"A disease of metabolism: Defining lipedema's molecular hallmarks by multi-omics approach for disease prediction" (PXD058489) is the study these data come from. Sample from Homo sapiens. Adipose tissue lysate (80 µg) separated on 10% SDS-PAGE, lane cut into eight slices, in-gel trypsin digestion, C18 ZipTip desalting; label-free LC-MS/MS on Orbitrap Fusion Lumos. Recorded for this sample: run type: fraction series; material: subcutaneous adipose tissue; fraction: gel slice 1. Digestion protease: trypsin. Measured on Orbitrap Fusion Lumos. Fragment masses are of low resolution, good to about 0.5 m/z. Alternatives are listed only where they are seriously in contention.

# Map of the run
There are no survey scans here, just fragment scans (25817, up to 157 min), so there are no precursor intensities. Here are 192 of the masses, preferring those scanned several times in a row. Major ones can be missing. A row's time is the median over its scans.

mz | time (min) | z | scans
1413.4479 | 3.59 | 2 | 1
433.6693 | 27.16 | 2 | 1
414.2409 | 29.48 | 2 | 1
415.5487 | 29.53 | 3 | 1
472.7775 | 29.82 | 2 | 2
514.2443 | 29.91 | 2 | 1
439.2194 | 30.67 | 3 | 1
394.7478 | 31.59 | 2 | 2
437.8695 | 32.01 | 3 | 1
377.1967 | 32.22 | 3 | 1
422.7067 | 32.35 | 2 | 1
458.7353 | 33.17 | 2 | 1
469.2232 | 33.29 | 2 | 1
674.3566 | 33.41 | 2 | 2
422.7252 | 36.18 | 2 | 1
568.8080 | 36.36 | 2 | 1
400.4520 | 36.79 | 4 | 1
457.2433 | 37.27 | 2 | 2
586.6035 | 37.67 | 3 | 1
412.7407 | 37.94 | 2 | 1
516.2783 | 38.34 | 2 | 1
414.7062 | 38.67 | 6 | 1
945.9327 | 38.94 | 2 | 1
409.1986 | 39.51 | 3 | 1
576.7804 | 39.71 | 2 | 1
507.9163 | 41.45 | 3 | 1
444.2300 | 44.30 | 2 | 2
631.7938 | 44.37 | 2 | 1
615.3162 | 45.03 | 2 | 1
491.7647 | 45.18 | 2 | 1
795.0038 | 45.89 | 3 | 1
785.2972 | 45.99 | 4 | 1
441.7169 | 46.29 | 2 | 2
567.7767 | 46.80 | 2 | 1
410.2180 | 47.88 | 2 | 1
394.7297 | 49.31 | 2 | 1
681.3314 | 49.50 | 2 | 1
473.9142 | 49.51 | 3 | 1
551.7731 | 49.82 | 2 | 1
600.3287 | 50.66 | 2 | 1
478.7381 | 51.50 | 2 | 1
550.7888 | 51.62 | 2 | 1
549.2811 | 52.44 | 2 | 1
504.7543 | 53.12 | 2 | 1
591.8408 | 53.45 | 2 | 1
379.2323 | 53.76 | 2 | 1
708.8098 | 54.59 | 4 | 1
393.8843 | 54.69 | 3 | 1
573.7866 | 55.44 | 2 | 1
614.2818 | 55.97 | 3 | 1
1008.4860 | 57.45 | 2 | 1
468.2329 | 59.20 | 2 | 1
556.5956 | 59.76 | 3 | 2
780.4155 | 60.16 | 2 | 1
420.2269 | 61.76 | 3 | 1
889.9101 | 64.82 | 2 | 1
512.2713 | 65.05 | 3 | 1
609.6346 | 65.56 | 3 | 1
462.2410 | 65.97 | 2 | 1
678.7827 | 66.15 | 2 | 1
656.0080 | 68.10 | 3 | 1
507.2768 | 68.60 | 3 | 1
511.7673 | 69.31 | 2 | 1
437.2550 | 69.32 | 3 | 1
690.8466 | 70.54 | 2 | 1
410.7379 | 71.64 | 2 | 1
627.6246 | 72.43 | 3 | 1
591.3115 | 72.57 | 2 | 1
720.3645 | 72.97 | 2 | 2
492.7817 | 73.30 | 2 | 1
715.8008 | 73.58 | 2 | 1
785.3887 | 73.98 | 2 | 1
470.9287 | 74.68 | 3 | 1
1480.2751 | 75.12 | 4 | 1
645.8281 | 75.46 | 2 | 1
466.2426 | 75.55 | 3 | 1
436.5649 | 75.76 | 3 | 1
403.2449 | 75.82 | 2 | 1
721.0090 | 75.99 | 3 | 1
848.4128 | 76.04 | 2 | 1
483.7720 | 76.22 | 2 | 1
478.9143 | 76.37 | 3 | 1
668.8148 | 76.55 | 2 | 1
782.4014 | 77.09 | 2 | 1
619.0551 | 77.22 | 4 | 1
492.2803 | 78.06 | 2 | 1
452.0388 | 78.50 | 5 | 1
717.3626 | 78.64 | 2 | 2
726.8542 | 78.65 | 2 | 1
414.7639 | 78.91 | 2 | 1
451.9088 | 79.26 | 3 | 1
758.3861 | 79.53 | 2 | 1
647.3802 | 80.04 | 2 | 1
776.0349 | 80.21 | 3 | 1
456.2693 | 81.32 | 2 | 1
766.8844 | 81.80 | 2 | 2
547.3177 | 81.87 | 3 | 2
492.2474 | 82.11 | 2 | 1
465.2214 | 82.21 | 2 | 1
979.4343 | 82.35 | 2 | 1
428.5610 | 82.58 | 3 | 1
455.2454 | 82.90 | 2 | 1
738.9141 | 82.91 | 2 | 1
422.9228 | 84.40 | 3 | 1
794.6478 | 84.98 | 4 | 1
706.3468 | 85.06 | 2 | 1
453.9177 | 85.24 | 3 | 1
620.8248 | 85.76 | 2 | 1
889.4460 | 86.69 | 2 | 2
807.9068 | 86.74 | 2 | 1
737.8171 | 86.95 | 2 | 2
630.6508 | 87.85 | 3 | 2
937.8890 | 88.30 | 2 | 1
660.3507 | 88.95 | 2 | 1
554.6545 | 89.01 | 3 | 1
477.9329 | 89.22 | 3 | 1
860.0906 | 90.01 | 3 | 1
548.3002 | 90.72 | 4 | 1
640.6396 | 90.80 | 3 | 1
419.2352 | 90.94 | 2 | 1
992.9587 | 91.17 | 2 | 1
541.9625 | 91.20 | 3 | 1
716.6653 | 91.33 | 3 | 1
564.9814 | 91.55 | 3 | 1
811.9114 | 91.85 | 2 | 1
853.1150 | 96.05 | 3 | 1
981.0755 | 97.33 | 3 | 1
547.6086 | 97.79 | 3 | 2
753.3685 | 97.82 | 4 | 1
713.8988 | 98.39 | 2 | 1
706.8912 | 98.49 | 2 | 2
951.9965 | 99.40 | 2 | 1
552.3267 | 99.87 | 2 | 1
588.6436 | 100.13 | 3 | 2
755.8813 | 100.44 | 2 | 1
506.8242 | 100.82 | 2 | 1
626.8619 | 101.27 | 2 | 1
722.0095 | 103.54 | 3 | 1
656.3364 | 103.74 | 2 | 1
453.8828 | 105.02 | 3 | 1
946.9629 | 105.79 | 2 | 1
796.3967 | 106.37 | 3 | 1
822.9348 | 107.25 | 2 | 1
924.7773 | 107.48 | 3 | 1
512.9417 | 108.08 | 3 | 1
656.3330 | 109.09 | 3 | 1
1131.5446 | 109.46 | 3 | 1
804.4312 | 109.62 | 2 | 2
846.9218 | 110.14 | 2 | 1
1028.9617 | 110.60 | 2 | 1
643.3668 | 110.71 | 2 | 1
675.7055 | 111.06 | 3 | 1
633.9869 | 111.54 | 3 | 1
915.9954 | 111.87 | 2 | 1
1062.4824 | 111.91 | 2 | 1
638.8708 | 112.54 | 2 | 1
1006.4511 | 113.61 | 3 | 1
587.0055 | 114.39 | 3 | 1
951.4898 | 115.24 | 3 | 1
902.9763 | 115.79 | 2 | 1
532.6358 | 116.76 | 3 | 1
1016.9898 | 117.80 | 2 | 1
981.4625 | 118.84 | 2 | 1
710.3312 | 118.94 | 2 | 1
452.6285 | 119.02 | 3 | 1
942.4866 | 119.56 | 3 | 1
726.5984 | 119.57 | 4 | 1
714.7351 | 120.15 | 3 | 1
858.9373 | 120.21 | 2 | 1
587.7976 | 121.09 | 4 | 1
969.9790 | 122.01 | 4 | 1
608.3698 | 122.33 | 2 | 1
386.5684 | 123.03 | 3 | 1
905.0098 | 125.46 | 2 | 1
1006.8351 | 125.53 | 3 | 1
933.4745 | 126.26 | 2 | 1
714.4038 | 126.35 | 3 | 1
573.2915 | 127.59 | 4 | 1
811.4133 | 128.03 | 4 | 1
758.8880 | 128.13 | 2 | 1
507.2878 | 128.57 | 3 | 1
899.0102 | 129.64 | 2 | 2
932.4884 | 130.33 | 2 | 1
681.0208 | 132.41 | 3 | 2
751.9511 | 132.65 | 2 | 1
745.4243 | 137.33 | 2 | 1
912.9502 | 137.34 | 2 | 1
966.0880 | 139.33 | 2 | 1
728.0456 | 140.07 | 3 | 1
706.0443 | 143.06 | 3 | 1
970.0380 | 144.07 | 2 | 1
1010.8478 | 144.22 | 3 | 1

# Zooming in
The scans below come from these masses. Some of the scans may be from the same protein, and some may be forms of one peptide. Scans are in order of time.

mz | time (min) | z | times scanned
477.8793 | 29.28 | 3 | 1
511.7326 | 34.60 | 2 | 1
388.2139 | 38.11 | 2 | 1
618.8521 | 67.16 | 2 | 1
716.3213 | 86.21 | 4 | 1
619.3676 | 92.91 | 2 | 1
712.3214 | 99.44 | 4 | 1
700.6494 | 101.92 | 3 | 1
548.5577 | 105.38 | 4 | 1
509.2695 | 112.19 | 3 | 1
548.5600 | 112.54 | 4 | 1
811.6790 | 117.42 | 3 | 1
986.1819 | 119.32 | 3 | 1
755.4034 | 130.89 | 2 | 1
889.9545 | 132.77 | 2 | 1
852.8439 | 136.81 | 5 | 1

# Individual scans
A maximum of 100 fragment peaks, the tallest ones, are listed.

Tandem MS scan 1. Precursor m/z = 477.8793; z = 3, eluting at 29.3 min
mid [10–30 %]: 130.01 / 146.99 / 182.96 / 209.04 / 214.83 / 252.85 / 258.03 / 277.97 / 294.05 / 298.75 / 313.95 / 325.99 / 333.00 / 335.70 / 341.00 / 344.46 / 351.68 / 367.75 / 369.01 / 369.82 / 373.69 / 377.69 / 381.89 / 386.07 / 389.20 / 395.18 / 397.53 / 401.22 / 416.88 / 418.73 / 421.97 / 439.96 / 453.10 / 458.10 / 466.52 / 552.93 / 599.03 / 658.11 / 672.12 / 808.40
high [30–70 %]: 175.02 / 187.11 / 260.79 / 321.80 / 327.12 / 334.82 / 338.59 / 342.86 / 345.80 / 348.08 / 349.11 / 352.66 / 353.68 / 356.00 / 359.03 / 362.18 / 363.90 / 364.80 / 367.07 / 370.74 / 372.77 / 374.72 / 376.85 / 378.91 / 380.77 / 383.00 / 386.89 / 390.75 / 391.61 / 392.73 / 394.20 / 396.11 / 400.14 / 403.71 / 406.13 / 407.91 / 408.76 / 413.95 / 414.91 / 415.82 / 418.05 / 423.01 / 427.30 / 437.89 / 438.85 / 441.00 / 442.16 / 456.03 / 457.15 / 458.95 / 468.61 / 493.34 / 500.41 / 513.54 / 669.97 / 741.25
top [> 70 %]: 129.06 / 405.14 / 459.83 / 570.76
Hits:
- THSGGGGGGGSAGSGSGGK - 0.98
Source protein: Transcription factor Sp8 (SP8, Q8IXZ3)
Peak labels: 146.99 y1+ | 348.08 y4+ | 405.14 y5+ | 325.99 b3+ | 334.82 b9++ | 442.16 b12++ | 383.00 b4+ or y10++ | 406.13 y5+ iso1

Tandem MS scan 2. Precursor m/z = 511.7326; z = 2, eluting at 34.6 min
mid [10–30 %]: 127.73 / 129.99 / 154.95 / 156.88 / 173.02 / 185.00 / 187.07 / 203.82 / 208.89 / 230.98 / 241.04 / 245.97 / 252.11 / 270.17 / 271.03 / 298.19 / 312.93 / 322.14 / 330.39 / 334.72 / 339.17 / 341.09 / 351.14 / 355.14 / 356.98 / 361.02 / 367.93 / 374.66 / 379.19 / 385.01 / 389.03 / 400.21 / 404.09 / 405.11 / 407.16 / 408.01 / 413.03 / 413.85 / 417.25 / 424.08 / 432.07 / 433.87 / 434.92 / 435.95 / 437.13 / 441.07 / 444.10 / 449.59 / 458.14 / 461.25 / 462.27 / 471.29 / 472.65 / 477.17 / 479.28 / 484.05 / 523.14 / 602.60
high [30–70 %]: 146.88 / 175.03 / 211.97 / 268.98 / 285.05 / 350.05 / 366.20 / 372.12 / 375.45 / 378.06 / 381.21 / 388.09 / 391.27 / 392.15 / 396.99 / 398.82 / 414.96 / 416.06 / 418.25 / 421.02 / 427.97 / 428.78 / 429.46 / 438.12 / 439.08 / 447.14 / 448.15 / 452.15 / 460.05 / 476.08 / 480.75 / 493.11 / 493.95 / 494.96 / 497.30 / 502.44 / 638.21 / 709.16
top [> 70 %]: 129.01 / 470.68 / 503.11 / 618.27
Hits:
- QEM[+15.9949]DSLQR - 0.90
Source protein: Golgin subfamily A member 3 (GOLGA3, Q08378)
Peak labels: 175.03 y1+ | 416.06 y3+ | 618.27 y5+ | 405.11 b3+ | 285.05 y2-H2O+ | 241.04 b2-NH3+ | 502.44 p-H2O++

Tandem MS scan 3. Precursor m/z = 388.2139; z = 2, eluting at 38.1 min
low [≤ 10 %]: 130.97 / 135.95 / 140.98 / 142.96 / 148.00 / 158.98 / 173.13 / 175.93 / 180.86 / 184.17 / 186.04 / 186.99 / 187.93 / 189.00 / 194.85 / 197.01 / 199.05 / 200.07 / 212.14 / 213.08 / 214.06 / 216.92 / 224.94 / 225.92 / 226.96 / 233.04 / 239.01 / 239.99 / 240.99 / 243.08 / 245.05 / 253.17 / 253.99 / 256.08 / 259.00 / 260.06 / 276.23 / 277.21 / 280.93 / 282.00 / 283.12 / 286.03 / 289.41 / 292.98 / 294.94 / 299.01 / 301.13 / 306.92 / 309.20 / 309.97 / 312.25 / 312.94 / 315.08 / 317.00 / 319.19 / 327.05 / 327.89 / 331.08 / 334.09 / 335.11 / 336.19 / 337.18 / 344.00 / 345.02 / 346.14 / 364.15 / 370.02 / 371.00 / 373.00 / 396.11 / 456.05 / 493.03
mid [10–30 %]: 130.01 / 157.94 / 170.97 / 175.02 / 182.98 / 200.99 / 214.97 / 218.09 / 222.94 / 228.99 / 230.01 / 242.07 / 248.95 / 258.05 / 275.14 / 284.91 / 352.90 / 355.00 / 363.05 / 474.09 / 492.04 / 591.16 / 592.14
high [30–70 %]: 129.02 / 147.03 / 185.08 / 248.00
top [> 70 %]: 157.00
Hits:
- ALVEDTK - 0.99
Source protein: Talin-2 (TLN2, Q9Y4G6)
Peak labels: 147.03 y1+ | 248.00 y2+ | 363.05 y3+ | 492.04 y4+ | 591.16 y5+ | 185.08 b2+ | 129.02 y1-H2O+ | 230.01 y2-H2O+ | 474.09 y4-H2O+ | 157.00 a2+ | 256.08 a3+ | 364.15 y3+ iso1 | 493.03 y4+ iso1 | 592.14 y5+ iso1

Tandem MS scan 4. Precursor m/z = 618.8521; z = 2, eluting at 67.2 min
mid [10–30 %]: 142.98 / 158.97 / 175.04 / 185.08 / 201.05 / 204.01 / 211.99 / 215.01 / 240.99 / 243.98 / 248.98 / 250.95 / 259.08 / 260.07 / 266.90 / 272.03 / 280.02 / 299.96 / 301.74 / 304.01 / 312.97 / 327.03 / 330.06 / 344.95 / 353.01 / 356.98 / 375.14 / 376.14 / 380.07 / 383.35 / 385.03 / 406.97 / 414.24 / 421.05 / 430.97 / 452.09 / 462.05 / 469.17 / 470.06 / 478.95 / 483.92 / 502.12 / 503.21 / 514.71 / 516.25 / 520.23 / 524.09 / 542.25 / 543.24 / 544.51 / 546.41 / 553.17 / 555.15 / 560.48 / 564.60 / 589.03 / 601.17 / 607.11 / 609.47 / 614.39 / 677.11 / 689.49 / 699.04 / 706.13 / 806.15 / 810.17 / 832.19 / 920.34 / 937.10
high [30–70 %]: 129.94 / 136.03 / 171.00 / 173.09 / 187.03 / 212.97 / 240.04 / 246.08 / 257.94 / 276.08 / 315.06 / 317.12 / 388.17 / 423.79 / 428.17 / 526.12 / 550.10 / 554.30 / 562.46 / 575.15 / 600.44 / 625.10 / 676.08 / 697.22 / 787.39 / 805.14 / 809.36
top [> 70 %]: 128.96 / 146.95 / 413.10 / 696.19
Hits:
- LGEQIAVIHEK - 0.99
Source protein: Utrophin (UTRN, P46939)
Peak labels: 146.95 y1+ | 276.08 y2+ | 413.10 y3+ | 526.12 y4+ | 625.10 y5+ | 696.19 y6+ | 809.36 y7+ | 469.17 y8++ | 562.46 y10++ | 171.00 b2+ | 299.96 b3+ | 428.17 b4+ | 128.96 y1-H2O+ | 142.98 a2+ | 272.03 a3+ | 414.24 y3+ iso1 | 697.22 y6+ iso1 | 810.17 y7+ iso1

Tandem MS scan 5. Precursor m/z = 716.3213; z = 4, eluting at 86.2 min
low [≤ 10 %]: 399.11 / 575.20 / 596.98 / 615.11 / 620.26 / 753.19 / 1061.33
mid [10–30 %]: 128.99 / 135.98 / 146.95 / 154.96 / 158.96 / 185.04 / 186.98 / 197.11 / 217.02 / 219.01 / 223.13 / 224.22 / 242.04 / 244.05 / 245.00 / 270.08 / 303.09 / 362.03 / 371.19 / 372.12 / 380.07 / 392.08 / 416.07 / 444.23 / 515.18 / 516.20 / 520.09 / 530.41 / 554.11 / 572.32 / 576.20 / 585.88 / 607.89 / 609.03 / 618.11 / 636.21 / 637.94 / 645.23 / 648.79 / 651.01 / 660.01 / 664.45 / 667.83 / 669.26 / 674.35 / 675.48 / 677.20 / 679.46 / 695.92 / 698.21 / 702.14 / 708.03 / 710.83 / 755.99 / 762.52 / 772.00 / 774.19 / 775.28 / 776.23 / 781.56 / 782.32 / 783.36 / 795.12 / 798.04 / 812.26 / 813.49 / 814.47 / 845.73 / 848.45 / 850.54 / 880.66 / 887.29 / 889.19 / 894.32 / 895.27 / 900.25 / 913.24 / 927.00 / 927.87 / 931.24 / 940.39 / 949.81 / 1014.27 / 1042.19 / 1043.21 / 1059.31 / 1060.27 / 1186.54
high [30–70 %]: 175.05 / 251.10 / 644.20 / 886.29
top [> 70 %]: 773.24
Hits:
- HLESSDEDEKM[+15.9949]DEESAQIEEVLQR - 0.99
Source protein: Utrophin (UTRN, P46939)
Peak labels: 175.05 y1+ | 303.09 y2+ | 416.07 y3+ | 515.18 y4+ | 644.20 y5+ | 773.24 y6+ | 886.29 y7+ | 251.10 b2+ | 380.07 b3+ | 554.11 b5+ | 669.26 b6+ | 798.04 b7+ | 913.24 b8+ | 1042.19 b9+ | 845.73 b14++ | 889.19 b15++ | 362.03 b3-H2O+ | 1014.27 y8+ or a9+ | 516.20 y4+ iso1 | 645.23 y5+ iso1 | 774.19 y6+ iso1 | 1043.21 b9+ iso1

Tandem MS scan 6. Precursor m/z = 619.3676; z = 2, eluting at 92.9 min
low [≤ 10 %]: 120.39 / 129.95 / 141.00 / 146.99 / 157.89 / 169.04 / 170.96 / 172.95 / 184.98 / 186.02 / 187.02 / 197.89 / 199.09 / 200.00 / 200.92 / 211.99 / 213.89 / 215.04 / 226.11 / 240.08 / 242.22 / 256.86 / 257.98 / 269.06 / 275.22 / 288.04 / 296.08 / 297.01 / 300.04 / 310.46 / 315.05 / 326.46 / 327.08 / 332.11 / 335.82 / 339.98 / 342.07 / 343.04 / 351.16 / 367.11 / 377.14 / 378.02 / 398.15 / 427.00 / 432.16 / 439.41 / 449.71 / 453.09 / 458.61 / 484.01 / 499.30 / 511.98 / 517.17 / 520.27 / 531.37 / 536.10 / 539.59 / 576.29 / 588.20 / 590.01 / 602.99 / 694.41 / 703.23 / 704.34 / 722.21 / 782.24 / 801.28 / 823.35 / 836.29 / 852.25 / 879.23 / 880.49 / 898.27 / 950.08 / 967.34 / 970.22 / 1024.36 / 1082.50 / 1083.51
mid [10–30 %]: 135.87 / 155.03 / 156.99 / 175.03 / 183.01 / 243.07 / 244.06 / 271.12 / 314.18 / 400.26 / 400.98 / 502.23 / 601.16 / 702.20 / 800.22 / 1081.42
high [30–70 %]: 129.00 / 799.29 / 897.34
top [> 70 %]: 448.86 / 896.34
Hits:
- GVGGAPPTVTLLR - 0.99
Source protein: Prolow-density lipoprotein receptor-related protein 1 (LRP1, Q07954)
Peak labels: 175.03 y1+ | 288.04 y2+ | 400.98 y3+ | 502.23 y4+ | 601.16 y5+ | 702.20 y6+ | 799.29 y7+ | 400.26 y7++ | 896.34 y8+ | 448.86 y8++ | 967.34 y9+ | 1024.36 y10+ | 1081.42 y11+ | 156.99 b2+ | 213.89 b3+ | 342.07 b5+ | 536.10 b7+ | 782.24 y7-NH3+ | 129.00 a2+ | 186.02 a3+ | 243.07 a4+ | 314.18 a5+ | 271.12 b4+ or y2-NH3+ | 800.22 y7+ iso1 | 897.34 y8+ iso1 | 1082.50 y11+ iso1

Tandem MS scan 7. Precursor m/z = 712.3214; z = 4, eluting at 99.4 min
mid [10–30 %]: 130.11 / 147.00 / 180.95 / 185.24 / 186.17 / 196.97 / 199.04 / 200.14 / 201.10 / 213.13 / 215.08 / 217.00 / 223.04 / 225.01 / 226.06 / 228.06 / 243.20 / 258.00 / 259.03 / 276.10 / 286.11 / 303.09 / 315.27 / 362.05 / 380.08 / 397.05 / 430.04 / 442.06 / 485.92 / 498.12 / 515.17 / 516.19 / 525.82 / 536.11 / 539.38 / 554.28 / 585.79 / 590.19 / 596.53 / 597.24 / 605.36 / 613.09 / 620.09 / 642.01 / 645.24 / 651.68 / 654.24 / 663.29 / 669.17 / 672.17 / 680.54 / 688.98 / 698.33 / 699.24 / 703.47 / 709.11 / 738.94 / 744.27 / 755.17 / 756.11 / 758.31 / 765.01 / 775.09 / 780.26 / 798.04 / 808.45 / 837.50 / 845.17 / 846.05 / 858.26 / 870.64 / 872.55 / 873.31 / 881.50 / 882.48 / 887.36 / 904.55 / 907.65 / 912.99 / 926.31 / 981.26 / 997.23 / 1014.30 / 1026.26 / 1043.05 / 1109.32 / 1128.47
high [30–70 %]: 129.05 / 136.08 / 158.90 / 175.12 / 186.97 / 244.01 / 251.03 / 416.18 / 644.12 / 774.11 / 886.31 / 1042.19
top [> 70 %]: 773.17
Against scan 5, this peptide measures about 16.00 Da lighter. Recurring here: scan 5's b7+, b9+, y1+, y2+, y3+, y4+, y5+ and y7+. Shifted by that mass, divided by the ion's charge: that scan's b15++ to 881.50.
Hits:
- HLESSDEDEKMDEESAQIEEVLQR - 0.99
Source protein: Utrophin (UTRN, P46939)
Peak labels: 175.12 y1+ | 303.09 y2+ | 416.18 y3+ | 515.17 y4+ | 644.12 y5+ | 886.31 y7+ | 1014.30 y8+ | 251.03 b2+ | 380.08 b3+ | 669.17 b6+ | 798.04 b7+ | 1042.19 b9+ | 585.79 b10++ | 881.50 b15++ | 362.05 b3-H2O+ | 536.11 b5-H2O+ | 223.04 a2+ | 645.24 y5+ iso1 | 887.36 y7+ iso1 | 1043.05 b9+ iso1

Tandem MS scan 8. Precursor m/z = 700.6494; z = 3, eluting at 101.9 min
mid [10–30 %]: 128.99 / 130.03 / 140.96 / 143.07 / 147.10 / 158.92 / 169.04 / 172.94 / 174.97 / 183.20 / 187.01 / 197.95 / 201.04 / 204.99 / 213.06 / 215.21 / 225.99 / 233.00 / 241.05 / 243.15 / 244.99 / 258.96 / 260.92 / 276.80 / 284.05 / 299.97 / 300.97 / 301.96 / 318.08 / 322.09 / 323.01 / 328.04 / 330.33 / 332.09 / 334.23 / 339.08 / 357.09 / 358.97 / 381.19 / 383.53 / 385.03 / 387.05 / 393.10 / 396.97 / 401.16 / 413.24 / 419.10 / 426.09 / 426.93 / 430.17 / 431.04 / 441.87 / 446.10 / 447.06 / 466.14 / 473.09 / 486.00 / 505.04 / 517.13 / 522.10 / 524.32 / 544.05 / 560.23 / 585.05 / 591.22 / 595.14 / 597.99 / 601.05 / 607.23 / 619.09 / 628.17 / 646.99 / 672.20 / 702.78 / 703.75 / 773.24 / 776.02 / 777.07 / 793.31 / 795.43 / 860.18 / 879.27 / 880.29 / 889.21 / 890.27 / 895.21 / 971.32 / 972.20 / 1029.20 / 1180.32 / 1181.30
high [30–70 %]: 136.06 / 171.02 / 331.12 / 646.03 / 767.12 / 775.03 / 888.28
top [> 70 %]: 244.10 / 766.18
Hits:
- FGLEGDEESTM[+15.9949]LEESVSPK - 0.99
Source protein: Talin-2 (TLN2, Q9Y4G6)
Peak labels: 147.10 y1+ | 244.10 y2+ | 331.12 y3+ | 430.17 y4+ | 517.13 y5+ | 646.03 y6+ | 775.03 y7+ | 888.28 y8+ | 204.99 b2+ | 318.08 b3+ | 447.06 b4+ | 619.09 b6+ | 187.01 b2-H2O+ | 646.99 y6+ iso1 | 776.02 y7+ iso1 | 889.21 y8+ iso1

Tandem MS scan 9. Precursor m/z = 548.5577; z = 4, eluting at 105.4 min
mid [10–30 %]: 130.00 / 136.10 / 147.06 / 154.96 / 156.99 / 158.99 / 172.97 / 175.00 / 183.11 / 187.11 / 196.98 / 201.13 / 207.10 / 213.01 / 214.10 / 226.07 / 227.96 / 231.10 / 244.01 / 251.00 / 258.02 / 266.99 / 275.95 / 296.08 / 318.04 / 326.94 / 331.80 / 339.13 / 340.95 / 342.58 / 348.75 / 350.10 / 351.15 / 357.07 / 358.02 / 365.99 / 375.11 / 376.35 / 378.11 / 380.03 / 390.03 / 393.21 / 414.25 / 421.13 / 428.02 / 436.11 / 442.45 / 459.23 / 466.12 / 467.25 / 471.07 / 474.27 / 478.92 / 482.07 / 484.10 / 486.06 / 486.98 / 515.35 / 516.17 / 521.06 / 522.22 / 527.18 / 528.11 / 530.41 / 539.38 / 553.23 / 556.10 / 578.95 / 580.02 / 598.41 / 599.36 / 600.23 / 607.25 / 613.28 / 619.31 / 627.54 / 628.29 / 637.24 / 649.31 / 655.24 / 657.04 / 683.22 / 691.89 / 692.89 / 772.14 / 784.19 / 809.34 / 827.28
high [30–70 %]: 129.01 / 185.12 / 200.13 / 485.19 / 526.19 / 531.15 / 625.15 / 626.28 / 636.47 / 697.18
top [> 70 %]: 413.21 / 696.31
Compared with scan 4, this peptide measures about 954.51 Da heavier. Recurring here: scan 4's y1+, y2+, y3+, y4+, y5+ and y6+.
Hits:
- NIKDQLDKLGEQIAVIHEK - 0.99
Source protein: Utrophin (UTRN, P46939)
Peak labels: 147.06 y1+ | 275.95 y2+ | 413.21 y3+ | 526.19 y4+ | 625.15 y5+ | 696.31 y6+ | 227.96 b2+ | 471.07 b4+ | 827.28 b7+ | 691.89 b12++ | 129.01 y1-H2O+ | 200.13 a2+ | 809.34 y7+ or b7-H2O+ | 527.18 y4+ iso1 | 697.18 y6+ iso1

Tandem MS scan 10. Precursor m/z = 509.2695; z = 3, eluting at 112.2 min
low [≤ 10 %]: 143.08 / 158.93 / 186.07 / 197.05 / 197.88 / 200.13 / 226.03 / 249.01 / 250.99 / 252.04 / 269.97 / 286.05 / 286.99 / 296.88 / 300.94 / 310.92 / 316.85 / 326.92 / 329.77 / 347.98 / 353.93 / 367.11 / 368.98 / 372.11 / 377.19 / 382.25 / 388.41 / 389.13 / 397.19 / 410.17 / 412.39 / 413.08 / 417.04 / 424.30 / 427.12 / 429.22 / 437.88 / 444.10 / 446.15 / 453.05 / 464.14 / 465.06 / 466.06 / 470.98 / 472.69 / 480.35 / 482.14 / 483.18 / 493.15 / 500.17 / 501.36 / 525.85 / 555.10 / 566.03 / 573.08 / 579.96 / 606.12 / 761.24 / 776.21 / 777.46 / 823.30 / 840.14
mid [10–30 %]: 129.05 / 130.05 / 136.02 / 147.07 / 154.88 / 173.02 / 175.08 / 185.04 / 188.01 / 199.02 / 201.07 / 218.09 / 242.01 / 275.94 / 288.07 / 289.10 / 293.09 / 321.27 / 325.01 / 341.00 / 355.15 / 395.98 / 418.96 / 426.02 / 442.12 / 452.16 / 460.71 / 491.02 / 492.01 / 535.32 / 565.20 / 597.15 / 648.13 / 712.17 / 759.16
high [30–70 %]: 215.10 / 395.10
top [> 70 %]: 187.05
Hits:
- TLAESALQM[+15.9949]LYAAK - 0.99
Source protein: Talin-2 (TLN2, Q9Y4G6)
Peak labels: 147.07 y1+ | 218.09 y2+ | 289.10 y3+ | 452.16 y4+ | 565.20 y5+ | 215.10 b2+ | 286.05 b3+ | 129.05 y1-H2O+ | 201.07 y2-NH3+ | 823.30 y7-NH3+ | 197.05 b2-H2O+ | 187.05 a2+ | 136.02 Y immonium | 453.05 y4+ iso1 | 566.03 y5+ iso1

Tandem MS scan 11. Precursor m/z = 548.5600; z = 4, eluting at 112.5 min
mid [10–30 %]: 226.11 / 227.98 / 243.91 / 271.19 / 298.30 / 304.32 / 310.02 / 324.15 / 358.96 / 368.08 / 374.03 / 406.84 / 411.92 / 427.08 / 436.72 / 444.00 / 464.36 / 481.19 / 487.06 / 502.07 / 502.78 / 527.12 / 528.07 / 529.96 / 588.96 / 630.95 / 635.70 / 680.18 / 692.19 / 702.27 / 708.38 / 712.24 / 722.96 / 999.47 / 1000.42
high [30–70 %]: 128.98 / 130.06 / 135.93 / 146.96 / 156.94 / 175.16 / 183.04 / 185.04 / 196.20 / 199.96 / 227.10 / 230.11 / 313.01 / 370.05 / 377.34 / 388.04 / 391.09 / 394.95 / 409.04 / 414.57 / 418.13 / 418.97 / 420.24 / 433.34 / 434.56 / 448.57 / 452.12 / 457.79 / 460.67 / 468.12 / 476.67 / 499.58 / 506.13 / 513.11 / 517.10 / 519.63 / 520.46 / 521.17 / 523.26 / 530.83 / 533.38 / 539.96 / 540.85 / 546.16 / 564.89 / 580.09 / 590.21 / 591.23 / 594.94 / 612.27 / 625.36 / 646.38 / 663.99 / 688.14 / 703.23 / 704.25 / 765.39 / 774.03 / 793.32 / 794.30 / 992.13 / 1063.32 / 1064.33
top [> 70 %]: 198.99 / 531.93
Hits:
- TKFVGGIAQIIAAQEEM[+15.9949]LKK - 0.99
Source protein: Talin-2 (TLN2, Q9Y4G6)
Peak labels: 146.96 y1+ | 388.04 y3+ | 793.32 y6+ | 1063.32 y9+ | 588.96 y10++ | 230.11 b2+ | 590.21 b6+ | 703.23 b7+ | 564.89 b11++ | 635.70 b13++ | 358.96 b3-H2O+

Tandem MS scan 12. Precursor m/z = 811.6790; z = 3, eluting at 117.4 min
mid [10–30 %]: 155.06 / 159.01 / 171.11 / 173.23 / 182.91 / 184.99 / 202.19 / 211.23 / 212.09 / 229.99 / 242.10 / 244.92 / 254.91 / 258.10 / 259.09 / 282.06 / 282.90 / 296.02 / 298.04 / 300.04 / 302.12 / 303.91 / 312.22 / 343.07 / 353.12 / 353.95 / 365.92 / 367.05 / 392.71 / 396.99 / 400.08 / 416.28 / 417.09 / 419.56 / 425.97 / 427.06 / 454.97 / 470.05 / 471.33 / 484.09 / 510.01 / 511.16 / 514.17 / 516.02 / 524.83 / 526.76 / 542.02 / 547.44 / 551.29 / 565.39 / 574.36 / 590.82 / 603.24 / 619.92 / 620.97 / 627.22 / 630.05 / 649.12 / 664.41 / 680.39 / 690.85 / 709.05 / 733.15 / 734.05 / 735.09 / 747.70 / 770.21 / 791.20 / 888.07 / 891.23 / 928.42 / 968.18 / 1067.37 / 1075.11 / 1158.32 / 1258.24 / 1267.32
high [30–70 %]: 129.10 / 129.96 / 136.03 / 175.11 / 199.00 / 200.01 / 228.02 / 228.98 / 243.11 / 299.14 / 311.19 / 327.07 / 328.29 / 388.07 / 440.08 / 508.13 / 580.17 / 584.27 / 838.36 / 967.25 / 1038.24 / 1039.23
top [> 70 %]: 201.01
Hits:
- DLAEM[+15.9949]QEWM[+15.9949]TQAEEEYLER - 0.98
Source protein: Utrophin (UTRN, P46939)
Peak labels: 175.11 y1+ | 303.91 y2+ | 417.09 y3+ | 580.17 y4+ | 709.05 y5+ | 838.36 y6+ | 967.25 y7+ | 1038.24 y8+ | 1067.37 y16++ | 400.08 y3-NH3+ | 282.06 b3-H2O+ | 201.01 a2+ | 1267.32 b10+ or y10+ | 136.03 Y immonium | 159.01 W immonium | 968.18 y7+ iso1 | 1039.23 y8+ iso1

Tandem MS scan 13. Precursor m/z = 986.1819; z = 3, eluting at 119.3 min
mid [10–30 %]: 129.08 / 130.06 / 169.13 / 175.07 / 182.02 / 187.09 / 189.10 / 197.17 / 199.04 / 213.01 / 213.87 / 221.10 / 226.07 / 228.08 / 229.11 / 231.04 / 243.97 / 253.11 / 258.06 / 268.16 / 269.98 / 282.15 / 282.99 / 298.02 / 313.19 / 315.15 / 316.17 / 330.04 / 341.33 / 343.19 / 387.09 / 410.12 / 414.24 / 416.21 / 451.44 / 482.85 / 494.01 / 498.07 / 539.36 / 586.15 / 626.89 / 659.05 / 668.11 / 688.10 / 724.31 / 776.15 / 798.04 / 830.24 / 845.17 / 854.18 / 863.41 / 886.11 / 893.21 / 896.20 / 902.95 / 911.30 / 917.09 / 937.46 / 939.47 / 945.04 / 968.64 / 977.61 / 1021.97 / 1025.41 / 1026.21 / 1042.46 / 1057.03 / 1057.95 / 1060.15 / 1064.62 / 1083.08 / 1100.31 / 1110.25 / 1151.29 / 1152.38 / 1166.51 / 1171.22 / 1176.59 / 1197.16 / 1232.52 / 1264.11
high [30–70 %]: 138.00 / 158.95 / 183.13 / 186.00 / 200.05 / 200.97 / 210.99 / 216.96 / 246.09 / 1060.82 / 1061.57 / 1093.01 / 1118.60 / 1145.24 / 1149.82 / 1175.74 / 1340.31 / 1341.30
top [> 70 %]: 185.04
Hits:
- LVSELDDANLQVENVRDQALILM[+15.9949]NAR via the M+1 peak - 0.35
Source protein: Utrophin (UTRN, P46939), if the peptide is right
Peak labels: 175.07 y1+ | 246.09 y2+ | 659.05 y11++ | 830.24 y14++ | 1057.03 y18++ | 1093.01 y19++ | 1149.82 y20++ | 1264.11 y22++ | 213.01 b2+ | 343.19 y3-NH3+ | 282.15 b3-H2O+ | 939.47 b9-H2O+ | 185.04 a2+

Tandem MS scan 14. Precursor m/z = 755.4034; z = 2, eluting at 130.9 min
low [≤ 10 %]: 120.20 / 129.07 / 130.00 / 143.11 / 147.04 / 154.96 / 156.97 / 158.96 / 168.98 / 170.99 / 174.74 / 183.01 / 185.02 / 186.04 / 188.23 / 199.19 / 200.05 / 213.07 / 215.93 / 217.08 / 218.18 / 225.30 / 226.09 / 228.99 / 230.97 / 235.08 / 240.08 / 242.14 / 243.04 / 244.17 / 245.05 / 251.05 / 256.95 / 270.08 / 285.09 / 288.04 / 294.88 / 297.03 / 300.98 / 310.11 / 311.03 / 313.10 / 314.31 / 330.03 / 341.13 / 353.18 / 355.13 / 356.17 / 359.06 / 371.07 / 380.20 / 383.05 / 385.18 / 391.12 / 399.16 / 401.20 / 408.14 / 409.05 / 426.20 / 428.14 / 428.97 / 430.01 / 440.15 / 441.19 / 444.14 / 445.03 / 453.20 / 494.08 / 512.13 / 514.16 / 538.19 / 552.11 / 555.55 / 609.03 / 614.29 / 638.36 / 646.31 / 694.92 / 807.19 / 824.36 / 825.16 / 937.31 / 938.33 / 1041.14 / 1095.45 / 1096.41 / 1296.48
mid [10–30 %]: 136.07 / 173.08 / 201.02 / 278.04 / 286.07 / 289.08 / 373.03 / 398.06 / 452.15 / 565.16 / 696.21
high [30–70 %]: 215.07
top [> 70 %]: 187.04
Against scan 10, this peptide measures about 15.99 Da lighter. Shared peaks include scan 10's b2+, b3+, y1+, y2+, y3+, y4+ and y5+.
Hits:
- TLAESALQMLYAAK - 0.99
Source protein: Talin-2 (TLN2, Q9Y4G6)
Peak labels: 147.04 y1+ | 218.18 y2+ | 289.08 y3+ | 452.15 y4+ | 565.16 y5+ | 696.21 y6+ | 824.36 y7+ | 937.31 y8+ | 1095.45 y10+ | 215.07 b2+ | 286.07 b3+ | 129.07 y1-H2O+ | 201.02 y2-NH3+ | 398.06 b4-NH3+ | 187.04 a2+ | 136.07 Y immonium | 399.16 b4-NH3+ iso1 | 453.20 y4+ iso1 | 1096.41 y10+ iso1

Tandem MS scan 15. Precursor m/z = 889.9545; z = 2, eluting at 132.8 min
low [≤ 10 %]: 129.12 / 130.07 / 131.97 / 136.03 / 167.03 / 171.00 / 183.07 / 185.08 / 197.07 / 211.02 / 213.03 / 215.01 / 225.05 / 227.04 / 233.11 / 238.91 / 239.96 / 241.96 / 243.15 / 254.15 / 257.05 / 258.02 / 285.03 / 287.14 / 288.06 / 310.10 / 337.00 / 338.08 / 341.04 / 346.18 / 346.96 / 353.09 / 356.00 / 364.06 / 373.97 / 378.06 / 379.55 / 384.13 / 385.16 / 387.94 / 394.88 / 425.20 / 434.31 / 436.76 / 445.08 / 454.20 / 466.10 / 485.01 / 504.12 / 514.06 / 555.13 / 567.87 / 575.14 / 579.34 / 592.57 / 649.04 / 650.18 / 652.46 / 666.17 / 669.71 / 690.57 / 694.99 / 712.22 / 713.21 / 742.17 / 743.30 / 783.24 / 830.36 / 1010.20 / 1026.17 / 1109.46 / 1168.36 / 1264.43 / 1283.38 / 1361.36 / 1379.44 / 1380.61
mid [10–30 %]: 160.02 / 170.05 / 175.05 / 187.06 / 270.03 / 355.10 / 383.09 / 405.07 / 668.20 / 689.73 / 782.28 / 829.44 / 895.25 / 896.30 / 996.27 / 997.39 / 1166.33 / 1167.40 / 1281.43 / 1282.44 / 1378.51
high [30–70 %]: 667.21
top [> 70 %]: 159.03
Hits:
- ITWPN[+0.9840]GLTLDYVTER - 0.90
Source protein: Prolow-density lipoprotein receptor-related protein 1 (LRP1, Q07954)
Peak labels: 175.05 y1+ | 405.07 y3+ | 504.12 y4+ | 667.21 y5+ | 782.28 y6+ | 895.25 y7+ | 996.27 y8+ | 1109.46 y9+ | 1166.33 y10+ | 1281.43 y11+ | 1378.51 y12+ | 689.73 y12++ | 215.01 b2+ | 387.94 y3-NH3+ | 1264.43 y11-NH3+ | 197.07 b2-H2O+ | 383.09 b3-H2O+ | 187.06 a2+ | 136.03 Y immonium | 159.03 W immonium | 1282.44 y11+ iso1 | 1379.44 y12+ iso1

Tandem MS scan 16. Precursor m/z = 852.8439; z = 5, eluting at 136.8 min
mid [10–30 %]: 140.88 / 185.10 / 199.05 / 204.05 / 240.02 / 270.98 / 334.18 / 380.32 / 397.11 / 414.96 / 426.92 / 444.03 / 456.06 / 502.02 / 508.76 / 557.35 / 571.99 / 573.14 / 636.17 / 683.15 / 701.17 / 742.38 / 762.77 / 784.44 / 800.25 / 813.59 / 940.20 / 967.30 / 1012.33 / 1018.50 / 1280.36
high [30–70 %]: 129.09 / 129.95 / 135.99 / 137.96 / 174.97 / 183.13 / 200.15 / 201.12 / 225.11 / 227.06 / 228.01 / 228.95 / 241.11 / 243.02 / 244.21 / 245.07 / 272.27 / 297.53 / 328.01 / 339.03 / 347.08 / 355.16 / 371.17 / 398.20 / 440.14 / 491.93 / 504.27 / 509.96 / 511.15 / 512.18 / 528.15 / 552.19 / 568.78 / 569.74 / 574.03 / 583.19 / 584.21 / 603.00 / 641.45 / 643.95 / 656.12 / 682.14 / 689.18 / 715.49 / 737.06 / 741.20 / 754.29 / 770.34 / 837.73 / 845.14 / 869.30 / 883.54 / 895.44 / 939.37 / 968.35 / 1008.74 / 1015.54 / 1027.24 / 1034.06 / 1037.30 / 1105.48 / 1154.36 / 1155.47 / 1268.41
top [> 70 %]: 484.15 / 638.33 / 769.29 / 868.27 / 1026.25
Hits:
- KLLVDSLPPSTKPFQEAQSELNQAAADLNQSAGEVVHATR - 0.99
Source protein: Talin-2 (TLN2, Q9Y4G6)
Peak labels: 174.97 y1+ | 347.08 y3+ | 484.15 y4+ | 583.19 y5+ | 682.14 y6+ | 868.27 y8+ | 939.37 y9+ | 1026.25 y10+ | 1154.36 y11+ | 1268.41 y12+ | 784.44 y15++ | 1037.30 y29+++ | 355.16 b3+ | 656.12 b6+ | 769.29 b7+ | 762.77 b14++ | 1034.06 b19++ | 683.15 y6+ iso1 | 770.34 b7+ iso1 | 869.30 y8+ iso1 | 940.20 y9+ iso1 | 1027.24 y10+ iso1 | 1155.47 y11+ iso1

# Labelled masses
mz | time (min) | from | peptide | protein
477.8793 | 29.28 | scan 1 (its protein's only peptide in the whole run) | THSGGGGGGGSAGSGSGGK | SP8 (rests on one peptide)
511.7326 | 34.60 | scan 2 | QEM[+15.9949]DSLQR | GOLGA3
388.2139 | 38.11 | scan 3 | ALVEDTK | TLN2
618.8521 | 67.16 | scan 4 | LGEQIAVIHEK | UTRN
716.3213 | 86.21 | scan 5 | HLESSDEDEKM[+15.9949]DEESAQIEEVLQR | UTRN
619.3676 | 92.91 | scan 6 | GVGGAPPTVTLLR | LRP1
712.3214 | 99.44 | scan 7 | HLESSDEDEKMDEESAQIEEVLQR | UTRN
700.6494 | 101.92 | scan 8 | FGLEGDEESTM[+15.9949]LEESVSPK | TLN2
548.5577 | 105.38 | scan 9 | NIKDQLDKLGEQIAVIHEK | UTRN
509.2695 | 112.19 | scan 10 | TLAESALQM[+15.9949]LYAAK | TLN2
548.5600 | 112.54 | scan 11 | TKFVGGIAQIIAAQEEM[+15.9949]LKK | TLN2
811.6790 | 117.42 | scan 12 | DLAEM[+15.9949]QEWM[+15.9949]TQAEEEYLER | UTRN
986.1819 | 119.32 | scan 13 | LVSELDDANLQVENVRDQALILM[+15.9949]NAR via the M+1 peak (only a guess) | UTRN, if the peptide is right
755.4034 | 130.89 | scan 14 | TLAESALQMLYAAK | TLN2
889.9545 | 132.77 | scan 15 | ITWPN[+0.9840]GLTLDYVTER | LRP1
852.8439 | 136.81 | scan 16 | KLLVDSLPPSTKPFQEAQSELNQAAADLNQSAGEVVHATR | TLN2

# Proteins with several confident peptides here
- Scans 3, 8, 10, 11, 14 and 16: 5 peptides of Talin-2 (TLN2, Q9Y4G6). These scans cover residues 412-430, 1224-1263, 1769-1782, 2026-2032 and 2492-2511 of its 2542 residues.
- Scans 4, 5, 7, 9 and 12: 4 peptides of Utrophin (UTRN, P46939). These scans cover residues 1133-1151, 1792-1815 and 1912-1930 of its 3433 residues. Scan 13 may belong here too.
- Scans 6 and 15: 2 peptides of Prolow-density lipoprotein receptor-related protein 1 (LRP1, Q07954). These scans cover residues 771-783 and 3188-3202 of its 4544 residues.